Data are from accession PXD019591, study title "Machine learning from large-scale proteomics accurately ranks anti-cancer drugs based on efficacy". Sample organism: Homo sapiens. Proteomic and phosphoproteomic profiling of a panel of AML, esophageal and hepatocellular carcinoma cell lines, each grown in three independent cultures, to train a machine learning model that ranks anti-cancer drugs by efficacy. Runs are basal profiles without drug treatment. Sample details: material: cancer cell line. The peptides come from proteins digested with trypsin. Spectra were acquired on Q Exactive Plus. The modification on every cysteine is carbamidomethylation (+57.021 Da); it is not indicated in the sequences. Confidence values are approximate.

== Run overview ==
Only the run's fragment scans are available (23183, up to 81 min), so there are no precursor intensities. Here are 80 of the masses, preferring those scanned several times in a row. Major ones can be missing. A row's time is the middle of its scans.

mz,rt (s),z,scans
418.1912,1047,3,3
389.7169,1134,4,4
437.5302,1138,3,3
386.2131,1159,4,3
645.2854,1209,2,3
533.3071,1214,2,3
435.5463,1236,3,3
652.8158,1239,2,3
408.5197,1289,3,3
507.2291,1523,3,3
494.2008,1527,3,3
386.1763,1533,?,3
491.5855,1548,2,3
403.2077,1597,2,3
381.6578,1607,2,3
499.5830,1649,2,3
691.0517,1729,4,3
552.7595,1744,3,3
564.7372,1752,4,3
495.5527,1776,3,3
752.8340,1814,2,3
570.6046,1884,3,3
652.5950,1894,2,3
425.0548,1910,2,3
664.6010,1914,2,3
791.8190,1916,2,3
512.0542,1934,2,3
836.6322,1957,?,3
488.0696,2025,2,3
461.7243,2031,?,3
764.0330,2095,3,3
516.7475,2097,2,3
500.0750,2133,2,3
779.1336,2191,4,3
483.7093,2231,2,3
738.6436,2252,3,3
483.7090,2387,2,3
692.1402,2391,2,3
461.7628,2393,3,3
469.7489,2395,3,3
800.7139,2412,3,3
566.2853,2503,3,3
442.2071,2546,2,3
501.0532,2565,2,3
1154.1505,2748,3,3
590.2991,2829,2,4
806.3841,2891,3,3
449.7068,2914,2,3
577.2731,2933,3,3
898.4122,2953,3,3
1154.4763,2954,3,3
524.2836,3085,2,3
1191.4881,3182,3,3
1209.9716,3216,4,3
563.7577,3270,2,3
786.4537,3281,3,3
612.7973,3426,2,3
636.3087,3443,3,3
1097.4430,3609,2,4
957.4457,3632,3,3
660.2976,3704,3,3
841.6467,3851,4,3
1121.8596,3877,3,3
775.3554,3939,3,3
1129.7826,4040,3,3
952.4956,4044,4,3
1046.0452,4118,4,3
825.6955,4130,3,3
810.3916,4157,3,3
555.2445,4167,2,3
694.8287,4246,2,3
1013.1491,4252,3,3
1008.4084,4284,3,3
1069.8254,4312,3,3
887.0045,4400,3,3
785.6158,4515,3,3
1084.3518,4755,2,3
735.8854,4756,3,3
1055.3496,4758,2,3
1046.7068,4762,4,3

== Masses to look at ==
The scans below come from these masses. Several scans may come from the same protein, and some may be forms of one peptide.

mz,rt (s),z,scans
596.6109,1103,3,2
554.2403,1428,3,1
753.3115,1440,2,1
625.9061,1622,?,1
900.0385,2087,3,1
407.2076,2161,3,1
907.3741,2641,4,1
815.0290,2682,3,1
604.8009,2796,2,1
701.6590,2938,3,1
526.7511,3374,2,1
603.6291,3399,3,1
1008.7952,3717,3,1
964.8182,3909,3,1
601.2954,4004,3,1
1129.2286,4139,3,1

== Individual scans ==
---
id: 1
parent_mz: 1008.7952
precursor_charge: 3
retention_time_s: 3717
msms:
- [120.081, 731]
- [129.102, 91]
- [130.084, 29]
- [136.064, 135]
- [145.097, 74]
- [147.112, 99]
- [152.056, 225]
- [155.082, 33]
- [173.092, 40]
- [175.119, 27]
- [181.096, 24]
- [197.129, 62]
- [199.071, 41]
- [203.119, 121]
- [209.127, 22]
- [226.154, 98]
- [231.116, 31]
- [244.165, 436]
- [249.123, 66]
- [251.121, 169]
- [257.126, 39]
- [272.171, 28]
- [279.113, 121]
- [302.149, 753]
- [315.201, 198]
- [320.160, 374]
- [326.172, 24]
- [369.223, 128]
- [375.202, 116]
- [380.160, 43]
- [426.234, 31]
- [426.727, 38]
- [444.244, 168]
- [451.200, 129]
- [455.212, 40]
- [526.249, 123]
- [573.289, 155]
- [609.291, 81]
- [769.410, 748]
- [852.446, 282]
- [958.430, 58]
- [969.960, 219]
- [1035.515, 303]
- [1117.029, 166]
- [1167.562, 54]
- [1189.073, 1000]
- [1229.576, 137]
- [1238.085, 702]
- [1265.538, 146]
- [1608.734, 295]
Assignments: immonium F = 120.081, y1-H2O = 129.102, y1-NH3 = 130.084, a2 = 145.097, y1 = 147.112, b2-H2O = 155.082, b2 = 173.092, internal-PV = 197.129, y2-H2O = 226.154, internal-MV = 231.116, y2 = 244.165, internal-TF = 249.123, b3-H2O = 302.149, y3 = 315.201, b3 = 320.160, internal-PVE = 326.172, internal-TFM = 380.160, y4-H2O = 426.234, y8-H3PO4++ = 426.727, y4 = 444.244, b4 = 451.200, internal-PVEE = 455.212, internal-PVEEA = 526.249, y5 = 573.289, y7 = 769.410, y8-H3PO4 = 852.446, y18-H3PO4++ = 1035.515, y19-H3PO4++ = 1117.029, b11 = 1167.562, y21-H3PO4++ = 1189.073
Best candidate: ATFMVGSYGPRPEEYEFLT(ph)PVEEAPK, firm
Source protein: Rho GDP-dissociation inhibitor 2 (ARHGDIB, P52566)

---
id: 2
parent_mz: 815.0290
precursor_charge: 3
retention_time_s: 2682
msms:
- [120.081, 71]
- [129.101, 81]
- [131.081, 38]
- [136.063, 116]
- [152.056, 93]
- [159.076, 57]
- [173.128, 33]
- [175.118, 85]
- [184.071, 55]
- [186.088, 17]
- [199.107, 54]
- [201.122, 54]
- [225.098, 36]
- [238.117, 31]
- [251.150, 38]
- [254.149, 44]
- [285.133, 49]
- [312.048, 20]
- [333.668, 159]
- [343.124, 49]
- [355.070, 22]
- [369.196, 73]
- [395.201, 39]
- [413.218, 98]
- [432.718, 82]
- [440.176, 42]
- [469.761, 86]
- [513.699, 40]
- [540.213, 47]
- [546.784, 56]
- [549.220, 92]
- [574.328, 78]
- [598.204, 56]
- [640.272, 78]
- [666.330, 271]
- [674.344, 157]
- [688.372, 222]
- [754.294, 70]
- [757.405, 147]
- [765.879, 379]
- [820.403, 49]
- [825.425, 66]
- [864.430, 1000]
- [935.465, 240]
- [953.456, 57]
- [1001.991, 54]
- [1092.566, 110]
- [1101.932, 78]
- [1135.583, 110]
Assignments: a2 = 131.081, b2 = 159.076, internal-LS-CO = 173.128, y1 = 175.118, internal-GQ = 186.088, internal-PT = 199.107, internal-LS = 201.122, y6++ = 333.668, b4-H3PO4 = 343.124, y3 = 369.196, y8++ = 432.718, b5-H3PO4 = 440.176, y6 = 666.330, y8 = 864.430, y9 = 935.465, y19++ = 953.456, y20++ = 1001.991, y11 = 1135.583
Best candidate: SADS(ph)PPGCSGQALSLAPTPAEHGR, good
Source protein: Sine oculis-binding protein homolog (SOBP, A7XYQ1)

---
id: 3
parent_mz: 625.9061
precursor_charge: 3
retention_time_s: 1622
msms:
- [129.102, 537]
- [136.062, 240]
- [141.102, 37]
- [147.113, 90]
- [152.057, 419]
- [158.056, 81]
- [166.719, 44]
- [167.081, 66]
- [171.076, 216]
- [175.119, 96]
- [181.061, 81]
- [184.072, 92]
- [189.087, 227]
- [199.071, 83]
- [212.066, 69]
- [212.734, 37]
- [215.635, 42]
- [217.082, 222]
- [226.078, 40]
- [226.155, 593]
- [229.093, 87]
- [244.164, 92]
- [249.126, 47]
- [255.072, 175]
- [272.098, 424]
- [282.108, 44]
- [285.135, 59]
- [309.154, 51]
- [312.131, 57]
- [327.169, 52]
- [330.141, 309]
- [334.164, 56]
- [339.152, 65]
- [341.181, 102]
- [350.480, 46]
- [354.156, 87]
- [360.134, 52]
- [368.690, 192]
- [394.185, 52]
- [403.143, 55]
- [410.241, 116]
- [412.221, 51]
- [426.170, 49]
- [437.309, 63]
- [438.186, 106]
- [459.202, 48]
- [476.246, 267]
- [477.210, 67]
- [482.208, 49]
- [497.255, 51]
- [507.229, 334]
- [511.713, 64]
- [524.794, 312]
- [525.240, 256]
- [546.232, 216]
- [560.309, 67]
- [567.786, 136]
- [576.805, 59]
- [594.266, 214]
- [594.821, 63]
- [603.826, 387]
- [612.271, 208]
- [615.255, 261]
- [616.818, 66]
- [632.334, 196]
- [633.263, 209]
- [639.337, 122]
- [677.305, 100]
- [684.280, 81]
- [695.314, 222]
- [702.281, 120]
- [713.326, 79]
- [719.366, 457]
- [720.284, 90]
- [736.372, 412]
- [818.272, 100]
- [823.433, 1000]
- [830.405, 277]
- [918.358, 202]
Assignments: y3-H2O = 312.131, y3 = 330.141, b5 = 426.170, y4-H2O = 459.202, y4 = 477.210, b6-H2O = 507.229, b6 = 525.240, y5-H3PO4 = 546.232, b7-H2O = 594.266, b7 = 612.271, y6-H3PO4 = 633.263, b8-H2O = 695.314, b8 = 713.326, y7-H3PO4 = 720.284, y7 = 818.272
Best candidate: GGHSSVSTESESSS(ph)FHSS, tentative / GGHSSVSTESESS(ph)SFHSS, speculative / GGHSSVSTESES(ph)SSFHSS, speculative
Same sequence; the site is what is uncertain.
Source protein: C-X-C chemokine receptor type 4 (CXCR4, P61073)

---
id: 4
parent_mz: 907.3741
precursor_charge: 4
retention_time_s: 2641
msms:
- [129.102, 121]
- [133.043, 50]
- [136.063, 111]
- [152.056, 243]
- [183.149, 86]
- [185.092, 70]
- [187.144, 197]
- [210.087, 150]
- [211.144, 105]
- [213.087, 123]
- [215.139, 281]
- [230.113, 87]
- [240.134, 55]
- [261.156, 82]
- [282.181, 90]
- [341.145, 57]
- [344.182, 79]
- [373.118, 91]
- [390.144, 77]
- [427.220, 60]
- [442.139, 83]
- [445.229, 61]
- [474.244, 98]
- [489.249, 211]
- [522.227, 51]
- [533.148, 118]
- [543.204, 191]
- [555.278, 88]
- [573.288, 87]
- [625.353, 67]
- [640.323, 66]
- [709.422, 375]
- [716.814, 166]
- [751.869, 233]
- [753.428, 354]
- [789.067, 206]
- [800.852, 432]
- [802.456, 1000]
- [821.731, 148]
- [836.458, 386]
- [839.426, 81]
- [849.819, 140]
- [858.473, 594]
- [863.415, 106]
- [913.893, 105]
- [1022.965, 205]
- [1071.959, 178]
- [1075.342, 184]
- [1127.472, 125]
Assignments: y1-H2O = 129.102, immonium C(cam) = 133.043, a2 = 187.144, b2 = 215.139, internal-APA = 240.134, y2 = 261.156, internal-PLA = 282.181, internal-QDP = 341.145, b3 = 344.182, internal-PDC = 373.118, b4-H2O = 427.220, b4 = 445.229, internal-PAPAH = 474.244, y4 = 489.249, internal-PDCC = 533.148, internal-PSDQD = 543.204, b5-H2O = 555.278, b5 = 573.288, y13-H3PO4++ = 716.814, y15-H3PO4++ = 800.852, b8-H2O = 836.458, y8-H3PO4 = 863.415, y20-H3PO4++ = 1071.959, y10-H3PO4 = 1127.472
Best candidate: TLETQPLAPDCCPSDQDPAPAHPS(ph)PHAS(ph)PMNK, good
Source protein: Telomerase Cajal body protein 1 (WRAP53, Q9BUR4)

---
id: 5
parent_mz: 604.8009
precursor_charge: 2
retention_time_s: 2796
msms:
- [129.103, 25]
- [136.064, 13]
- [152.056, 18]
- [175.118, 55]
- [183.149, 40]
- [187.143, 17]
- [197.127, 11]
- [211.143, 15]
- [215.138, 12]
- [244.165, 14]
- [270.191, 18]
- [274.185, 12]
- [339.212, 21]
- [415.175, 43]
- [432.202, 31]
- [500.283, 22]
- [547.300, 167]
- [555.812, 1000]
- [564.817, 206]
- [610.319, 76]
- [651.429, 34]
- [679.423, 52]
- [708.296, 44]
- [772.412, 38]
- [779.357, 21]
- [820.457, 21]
Assignments: y1 = 175.118, internal-LP-CO = 183.149, internal-LP = 211.143, b2 = 270.191, b3-H3PO4 = 339.212, y3-NH3 = 415.175, y3 = 432.202, precursor-H3PO4++ = 555.812, b6-H3PO4 = 679.423, y6 = 772.412
Best candidate: RLS(ph)LNLPCR, good
Source protein: GRB2-associated-binding protein 3 (GAB3, Q8WWW8)

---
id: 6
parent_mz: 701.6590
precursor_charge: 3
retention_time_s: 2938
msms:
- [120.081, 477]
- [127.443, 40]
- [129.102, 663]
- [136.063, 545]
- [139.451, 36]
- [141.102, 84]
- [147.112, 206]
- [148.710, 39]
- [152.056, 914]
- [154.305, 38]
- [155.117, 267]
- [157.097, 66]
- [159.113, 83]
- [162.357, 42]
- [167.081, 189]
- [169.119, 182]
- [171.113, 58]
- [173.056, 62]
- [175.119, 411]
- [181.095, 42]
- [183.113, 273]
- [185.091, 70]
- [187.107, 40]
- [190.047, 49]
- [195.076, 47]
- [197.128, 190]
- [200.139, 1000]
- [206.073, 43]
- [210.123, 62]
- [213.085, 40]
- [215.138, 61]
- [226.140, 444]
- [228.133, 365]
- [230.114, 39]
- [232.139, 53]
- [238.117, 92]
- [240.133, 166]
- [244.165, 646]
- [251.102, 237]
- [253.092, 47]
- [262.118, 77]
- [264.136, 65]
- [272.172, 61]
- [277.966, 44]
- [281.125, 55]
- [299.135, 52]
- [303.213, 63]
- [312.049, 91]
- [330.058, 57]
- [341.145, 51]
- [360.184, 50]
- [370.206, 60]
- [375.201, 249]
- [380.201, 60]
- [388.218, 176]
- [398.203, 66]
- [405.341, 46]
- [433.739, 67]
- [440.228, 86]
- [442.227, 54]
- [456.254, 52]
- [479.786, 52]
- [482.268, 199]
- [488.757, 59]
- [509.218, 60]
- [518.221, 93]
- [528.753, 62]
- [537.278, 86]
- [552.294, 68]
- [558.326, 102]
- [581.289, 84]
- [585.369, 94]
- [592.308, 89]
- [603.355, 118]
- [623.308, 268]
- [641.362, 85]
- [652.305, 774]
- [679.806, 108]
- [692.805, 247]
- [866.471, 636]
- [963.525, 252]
Assignments: immonium F = 120.081, y1-H2O = 129.102, y1 = 147.112, a2 = 200.139, b2-H2O = 210.123, b2 = 228.133, y2 = 244.165, internal-PSN-H2O = 281.125, internal-PSN = 299.135, b3 = 375.201, internal-PSNV = 398.203, y9++ = 433.739, y10++ = 482.268, y12-H3PO4++ = 552.294, y6 = 641.362, y9 = 866.471, y10 = 963.525
Best candidate: NLFNNQGNAS(ph)PPAGPSNVPK, good
Source protein: FYN-binding protein 1 (FYB1, O15117)

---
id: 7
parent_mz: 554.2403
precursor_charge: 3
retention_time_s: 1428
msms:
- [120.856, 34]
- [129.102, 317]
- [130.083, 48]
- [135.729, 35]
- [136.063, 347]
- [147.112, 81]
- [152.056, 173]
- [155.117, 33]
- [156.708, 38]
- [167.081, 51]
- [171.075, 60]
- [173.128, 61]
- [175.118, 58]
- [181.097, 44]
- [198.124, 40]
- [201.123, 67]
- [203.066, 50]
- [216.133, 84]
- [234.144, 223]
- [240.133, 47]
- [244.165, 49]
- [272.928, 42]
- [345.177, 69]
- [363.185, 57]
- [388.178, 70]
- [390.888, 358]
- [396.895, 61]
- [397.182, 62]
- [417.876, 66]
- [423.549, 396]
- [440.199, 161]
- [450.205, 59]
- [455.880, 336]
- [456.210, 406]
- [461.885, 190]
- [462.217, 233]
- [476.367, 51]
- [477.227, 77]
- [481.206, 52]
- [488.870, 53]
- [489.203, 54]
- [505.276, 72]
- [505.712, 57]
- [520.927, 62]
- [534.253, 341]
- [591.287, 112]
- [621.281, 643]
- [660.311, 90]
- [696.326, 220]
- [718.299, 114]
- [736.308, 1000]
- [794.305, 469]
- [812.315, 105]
Assignments: y1-H2O = 129.102, y1 = 147.112, internal-SL-CO = 173.128, b2-H2O = 198.124, internal-SL = 201.123, internal-DS = 203.066, b2 = 216.133, y2 = 234.144, y3-H2O = 345.177, y3 = 363.185, y4 = 477.227, y5 = 534.253, y6 = 621.281, y7-H2O = 718.299, y7 = 736.308, b8-H2O = 794.305, b8 = 812.315
Best candidate: KSS(ph)PSTGSLDSGNESK, tentative / KS(ph)SPSTGSLDSGNESK, speculative / KSSPS(ph)TGSLDSGNESK, speculative / KSSPST(ph)GSLDSGNESK, speculative
Same sequence; the site is what is uncertain.
Source protein: Arf-GAP with coiled-coil, ANK repeat and PH domain-containing protein 2 (ACAP2, Q15057)

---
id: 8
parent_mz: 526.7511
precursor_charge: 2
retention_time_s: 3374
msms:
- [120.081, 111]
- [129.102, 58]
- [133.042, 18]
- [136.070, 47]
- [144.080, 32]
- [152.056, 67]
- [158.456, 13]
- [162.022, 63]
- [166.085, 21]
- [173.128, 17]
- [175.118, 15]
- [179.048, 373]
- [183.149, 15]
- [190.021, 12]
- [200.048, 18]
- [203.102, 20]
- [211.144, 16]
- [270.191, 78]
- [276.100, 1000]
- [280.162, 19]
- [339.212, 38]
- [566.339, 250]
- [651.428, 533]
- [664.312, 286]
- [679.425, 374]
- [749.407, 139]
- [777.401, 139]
Assignments: immonium C(cam) = 133.042, y1 = 179.048, internal-LP-CO = 183.149, internal-LP = 211.144, b2 = 270.191, y2 = 276.100, b3-H3PO4 = 339.212, b5-H3PO4 = 566.339, b5 = 664.312, b6-H3PO4 = 679.425, a6 = 749.407, b6 = 777.401
Best candidate: RLS(ph)LNLPC, firm
Source protein: GRB2-associated-binding protein 3 (GAB3, Q8WWW8)

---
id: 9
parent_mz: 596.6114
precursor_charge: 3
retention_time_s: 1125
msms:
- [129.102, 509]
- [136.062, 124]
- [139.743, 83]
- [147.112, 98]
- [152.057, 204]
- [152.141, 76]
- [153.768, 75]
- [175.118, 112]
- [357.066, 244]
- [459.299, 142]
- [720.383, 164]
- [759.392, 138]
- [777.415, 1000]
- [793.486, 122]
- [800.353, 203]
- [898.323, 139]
Assignments: y1-H2O = 129.102, y1 = 147.112, y4 = 459.299, y7 = 720.383, y8-H2O = 759.392, y8 = 777.415, b8-H3PO4 = 800.353, b8 = 898.323
Best candidate: KSTGDS(ph)QNLGSSSPSKK, speculative / KS(ph)TGDSQNLGSSSPSKK, speculative / KST(ph)GDSQNLGSSSPSKK, speculative
Same sequence; the site is what is uncertain.
Source protein: Growth arrest-specific protein 7 (GAS7, O60861)

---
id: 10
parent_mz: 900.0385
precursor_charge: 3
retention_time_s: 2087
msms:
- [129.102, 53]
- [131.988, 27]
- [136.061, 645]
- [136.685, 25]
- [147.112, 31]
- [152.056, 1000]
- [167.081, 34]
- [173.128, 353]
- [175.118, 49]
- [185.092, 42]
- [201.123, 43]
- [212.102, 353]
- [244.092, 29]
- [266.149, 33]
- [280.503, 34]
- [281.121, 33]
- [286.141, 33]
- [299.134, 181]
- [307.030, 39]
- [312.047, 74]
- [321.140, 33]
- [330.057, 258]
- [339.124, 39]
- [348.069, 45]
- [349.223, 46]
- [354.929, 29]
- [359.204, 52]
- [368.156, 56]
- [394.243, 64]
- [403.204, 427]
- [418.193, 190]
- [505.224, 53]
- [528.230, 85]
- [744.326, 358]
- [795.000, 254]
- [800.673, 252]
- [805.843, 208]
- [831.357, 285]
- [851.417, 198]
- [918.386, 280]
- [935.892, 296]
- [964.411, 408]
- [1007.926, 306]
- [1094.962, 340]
Assignments: internal-SP-H2O = 167.081, a2 = 173.128, y1 = 175.118, internal-SP = 185.092, b2 = 201.123, internal-PN = 212.102, internal-QD = 244.092, internal-PNS = 299.134, y5 = 403.204, y11++ = 528.230, y8 = 744.326, y17-H3PO4++ = 805.843, y9 = 831.357, y10 = 918.386, y19-H3PO4++ = 935.892, y20-H3PO4++ = 964.411, y21-H3PO4++ = 1007.926, y23-H3PO4++ = 1094.962
Best candidate: SIPNSSSGPYGSQDS(ph)VHSSPEDGGGGR, tentative / SIPNSSSGPYGS(ph)QDSVHSSPEDGGGGR, speculative
Same sequence; the site is what is uncertain.
Source protein: E3 ubiquitin-protein ligase ZNRF2 (ZNRF2, Q8NHG8)

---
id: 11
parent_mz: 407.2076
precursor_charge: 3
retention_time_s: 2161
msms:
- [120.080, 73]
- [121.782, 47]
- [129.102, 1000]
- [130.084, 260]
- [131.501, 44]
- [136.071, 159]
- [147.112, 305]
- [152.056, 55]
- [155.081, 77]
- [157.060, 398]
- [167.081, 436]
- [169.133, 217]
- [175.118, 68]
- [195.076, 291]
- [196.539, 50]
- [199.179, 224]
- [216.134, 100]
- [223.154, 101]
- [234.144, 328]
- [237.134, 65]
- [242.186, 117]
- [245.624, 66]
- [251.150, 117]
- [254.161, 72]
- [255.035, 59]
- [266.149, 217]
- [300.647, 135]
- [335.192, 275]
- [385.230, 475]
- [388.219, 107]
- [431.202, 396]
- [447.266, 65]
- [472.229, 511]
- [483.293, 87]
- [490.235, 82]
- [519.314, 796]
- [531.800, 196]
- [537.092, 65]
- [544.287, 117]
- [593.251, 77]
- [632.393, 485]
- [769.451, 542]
Assignments: y1-H2O = 129.102, y1-NH3 = 130.084, y1 = 147.112, b2-H3PO4 = 157.060, y2-H2O = 216.134, y2 = 234.144, internal-VH = 237.134, b5-H3PO4++ = 245.624, y5-H2O++ = 251.150, b2 = 255.035, y3 = 335.192, y7++ = 385.230, y4-H2O = 388.219, internal-PVHI = 447.266, y9++ = 483.293, b5-H3PO4 = 490.235, y5 = 519.314, y6 = 632.393, y7 = 769.451
Best candidate: SS(ph)PVHIIATSK, fair / S(ph)SPVHIIATSK, speculative
Same sequence; the site is what is uncertain.
Source protein: HMG box-containing protein 1 (HBP1, O60381)

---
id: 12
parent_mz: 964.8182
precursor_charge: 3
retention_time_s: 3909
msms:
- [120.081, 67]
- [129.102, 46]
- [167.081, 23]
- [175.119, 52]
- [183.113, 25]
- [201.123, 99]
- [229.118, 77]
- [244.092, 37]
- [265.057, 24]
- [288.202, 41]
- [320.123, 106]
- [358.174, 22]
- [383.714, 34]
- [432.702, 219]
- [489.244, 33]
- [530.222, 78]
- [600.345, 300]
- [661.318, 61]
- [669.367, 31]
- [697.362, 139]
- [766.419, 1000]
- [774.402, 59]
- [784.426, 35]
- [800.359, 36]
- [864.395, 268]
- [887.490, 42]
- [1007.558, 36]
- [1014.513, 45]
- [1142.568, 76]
Assignments: immonium F = 120.081, y1 = 175.119, a2 = 201.123, b2 = 229.118, internal-DQ = 244.092, internal-PS(ph) = 265.057, y2 = 288.202, internal-FGD = 320.123, b3-H2O = 358.174, y7-H3PO4++ = 383.714, y7++ = 432.702, y8++ = 489.244, b5-H2O = 530.222, y5 = 600.345, b6 = 661.318, y6-H3PO4 = 669.367, y7-H3PO4 = 766.419, b7 = 774.402, y7 = 864.395, b8 = 887.490, y9-H3PO4 = 1007.558
Best candidate: EVFGDLLLTKPTEASADQLPS(ph)PSQLR, good
Source protein: 1-phosphatidylinositol 4,5-bisphosphate phosphodiesterase gamma-2 (PLCG2, P16885)

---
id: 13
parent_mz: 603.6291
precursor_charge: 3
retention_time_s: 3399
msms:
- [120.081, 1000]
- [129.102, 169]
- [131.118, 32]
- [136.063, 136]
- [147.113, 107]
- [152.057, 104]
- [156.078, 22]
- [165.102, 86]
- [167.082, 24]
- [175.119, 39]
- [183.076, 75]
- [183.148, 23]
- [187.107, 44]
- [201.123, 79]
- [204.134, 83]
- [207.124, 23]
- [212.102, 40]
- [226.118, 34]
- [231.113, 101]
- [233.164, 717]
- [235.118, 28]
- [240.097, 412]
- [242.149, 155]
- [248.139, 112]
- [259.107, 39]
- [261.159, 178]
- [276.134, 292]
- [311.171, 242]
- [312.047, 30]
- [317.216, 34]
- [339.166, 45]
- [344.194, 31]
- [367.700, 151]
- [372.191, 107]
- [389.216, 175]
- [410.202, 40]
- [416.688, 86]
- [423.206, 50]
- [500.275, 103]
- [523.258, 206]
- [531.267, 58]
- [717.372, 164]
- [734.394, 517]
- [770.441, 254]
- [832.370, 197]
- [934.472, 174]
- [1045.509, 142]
Assignments: immonium F = 120.081, y1-H2O = 129.102, y1 = 147.113, y2-NH3 = 187.107, y2 = 204.134, internal-PH-CO = 207.124, a2 = 233.164, internal-PH = 235.118, internal-LQ = 242.149, internal-FQ-CO = 248.139, b2 = 261.159, internal-FQ = 276.134, y3 = 317.216, y7-H3PO4++ = 367.700, b3-NH3 = 372.191, b3 = 389.216, y7++ = 416.688, y7-H3PO4 = 734.394, y7 = 832.370, y9-H3PO4 = 934.472
Best candidate: LFQFLQAEPHNS(ph)LGK, firm
Source protein: Enhancer of mRNA-decapping protein 4 (EDC4, Q6P2E9)

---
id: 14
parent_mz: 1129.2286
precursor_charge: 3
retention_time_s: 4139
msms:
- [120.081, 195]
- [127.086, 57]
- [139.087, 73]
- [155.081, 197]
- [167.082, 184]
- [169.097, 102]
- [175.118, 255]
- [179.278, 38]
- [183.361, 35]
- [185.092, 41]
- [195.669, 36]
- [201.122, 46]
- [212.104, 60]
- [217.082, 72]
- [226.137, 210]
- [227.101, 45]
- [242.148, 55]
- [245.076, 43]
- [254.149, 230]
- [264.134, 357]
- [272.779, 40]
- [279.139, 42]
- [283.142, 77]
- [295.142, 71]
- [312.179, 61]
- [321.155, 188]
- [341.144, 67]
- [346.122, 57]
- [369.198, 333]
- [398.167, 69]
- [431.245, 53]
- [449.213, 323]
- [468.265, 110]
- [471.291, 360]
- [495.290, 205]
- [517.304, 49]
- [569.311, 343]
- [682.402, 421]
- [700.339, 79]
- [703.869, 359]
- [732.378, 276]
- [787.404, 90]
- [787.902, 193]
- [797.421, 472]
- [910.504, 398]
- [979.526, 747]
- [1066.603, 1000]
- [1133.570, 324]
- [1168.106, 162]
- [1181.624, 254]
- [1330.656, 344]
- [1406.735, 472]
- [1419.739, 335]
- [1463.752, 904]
Assignments: immonium F = 120.081, internal-PG-CO = 127.086, internal-PG = 155.081, y1 = 175.118, internal-TV = 201.122, internal-QL = 242.148, internal-PGV = 254.149, b4-H3PO4 = 295.142, y2 = 312.179, internal-PQD = 341.144, y3 = 369.198, internal-GPQD = 398.167, b6-H3PO4 = 449.213, y4 = 468.265, internal-PGVLQ = 495.290, y5 = 569.311, y6 = 682.402, b9-H3PO4 = 700.339, y13++ = 703.869, y14++ = 732.378, y15-H2O++ = 787.404, y15-NH3++ = 787.902, y7 = 797.421, y8 = 910.504, y19++ = 979.526, y10 = 1066.603, y11 = 1181.624, b16-H3PO4 = 1330.656, y13 = 1406.735, y14 = 1463.752
Best candidate: AGS(ph)PPGPPGAGGQLGFPGVLQGPQDGVIDLTVGHR, good
Source protein: Sine oculis-binding protein homolog (SOBP, A7XYQ1)

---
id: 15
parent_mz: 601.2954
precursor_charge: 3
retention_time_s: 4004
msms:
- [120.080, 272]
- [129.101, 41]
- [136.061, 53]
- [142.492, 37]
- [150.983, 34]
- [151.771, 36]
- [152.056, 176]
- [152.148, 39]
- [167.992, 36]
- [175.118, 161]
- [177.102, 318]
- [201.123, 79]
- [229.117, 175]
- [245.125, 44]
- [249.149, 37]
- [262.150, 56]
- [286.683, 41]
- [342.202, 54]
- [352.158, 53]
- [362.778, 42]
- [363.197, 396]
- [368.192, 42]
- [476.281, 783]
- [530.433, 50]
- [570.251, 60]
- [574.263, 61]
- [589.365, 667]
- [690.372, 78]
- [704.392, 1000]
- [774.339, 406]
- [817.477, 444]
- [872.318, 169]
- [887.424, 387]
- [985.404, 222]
Assignments: immonium F = 120.080, y1 = 175.118, a2 = 177.102, internal-LD-CO = 201.123, internal-LD = 229.117, y2-NH3 = 245.125, y2 = 262.150, internal-ILD = 342.202, b7-H3PO4++ = 352.158, y3 = 363.197, y4 = 476.281, b6-H3PO4 = 574.263, y5 = 589.365, y6 = 704.392, b8-H3PO4 = 774.339, y7 = 817.477, b8 = 872.318, b9-H3PO4 = 887.424, b9 = 985.404
Best candidate: GFGS(ph)DKEAILDIITSR, firm
Source protein: Annexin A6 (ANXA6, P08133)

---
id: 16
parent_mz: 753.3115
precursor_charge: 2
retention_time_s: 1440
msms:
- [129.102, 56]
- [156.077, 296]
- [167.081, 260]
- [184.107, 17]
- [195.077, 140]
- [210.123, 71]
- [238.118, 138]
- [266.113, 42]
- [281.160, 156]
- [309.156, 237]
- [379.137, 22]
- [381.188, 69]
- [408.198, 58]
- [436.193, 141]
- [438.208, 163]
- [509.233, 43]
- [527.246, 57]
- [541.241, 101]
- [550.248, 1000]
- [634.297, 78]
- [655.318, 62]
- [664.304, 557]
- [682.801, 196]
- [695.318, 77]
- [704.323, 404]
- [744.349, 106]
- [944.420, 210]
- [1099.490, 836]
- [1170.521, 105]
Assignments: y1 = 156.077, b3-H3PO4 = 238.118, b4-H3PO4 = 309.156, y4 = 381.188, internal-PGSGH = 436.193, y5 = 438.208, internal-PEGPGA = 509.233, y12-H2O++ = 541.241, y12++ = 550.248, y14++ = 634.297, y7 = 664.304, precursor-H3PO4++ = 704.323, y12 = 1099.490, y13 = 1170.521
Best candidate: AS(ph)PAPGSGHPEGPGAH, good
Source protein: Mitochondrial import receptor subunit TOM70 (TOMM70, O94826)

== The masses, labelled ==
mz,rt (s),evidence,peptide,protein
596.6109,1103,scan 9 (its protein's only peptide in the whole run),KSTGDS(ph)QNLGSSSPSKK (site uncertain),GAS7 (rests on one peptide)
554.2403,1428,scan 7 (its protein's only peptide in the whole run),KSS(ph)PSTGSLDSGNESK (site uncertain),ACAP2 (rests on one peptide)
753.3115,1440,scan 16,AS(ph)PAPGSGHPEGPGAH,TOMM70
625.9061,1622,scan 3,GGHSSVSTESESSS(ph)FHSS (site uncertain),CXCR4
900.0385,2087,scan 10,SIPNSSSGPYGSQDS(ph)VHSSPEDGGGGR (site uncertain),ZNRF2
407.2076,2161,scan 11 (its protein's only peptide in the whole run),SS(ph)PVHIIATSK (site uncertain),HBP1 (rests on one peptide)
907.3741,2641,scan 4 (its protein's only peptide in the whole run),TLETQPLAPDCCPSDQDPAPAHPS(ph)PHAS(ph)PMNK,WRAP53 (rests on one peptide)
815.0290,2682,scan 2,SADS(ph)PPGCSGQALSLAPTPAEHGR,SOBP
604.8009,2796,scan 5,RLS(ph)LNLPCR,GAB3
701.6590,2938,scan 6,NLFNNQGNAS(ph)PPAGPSNVPK,FYB1
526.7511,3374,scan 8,RLS(ph)LNLPC,GAB3
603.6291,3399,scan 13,LFQFLQAEPHNS(ph)LGK,EDC4
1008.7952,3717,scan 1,ATFMVGSYGPRPEEYEFLT(ph)PVEEAPK,ARHGDIB
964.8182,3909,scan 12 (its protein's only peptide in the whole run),EVFGDLLLTKPTEASADQLPS(ph)PSQLR,PLCG2 (rests on one peptide)
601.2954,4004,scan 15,GFGS(ph)DKEAILDIITSR,ANXA6
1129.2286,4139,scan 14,AGS(ph)PPGPPGAGGQLGFPGVLQGPQDGVIDLTVGHR,SOBP

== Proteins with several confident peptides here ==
- Scans 2 and 14: 2 peptides of Sine oculis-binding protein homolog (SOBP, A7XYQ1). These scans cover residues 594-617 and 627-661 of its 873 residues.
- Scans 5 and 8: 2 peptides of GRB2-associated-binding protein 3 (GAB3, Q8WWW8). These scans cover residues 369-377 of its 586 residues.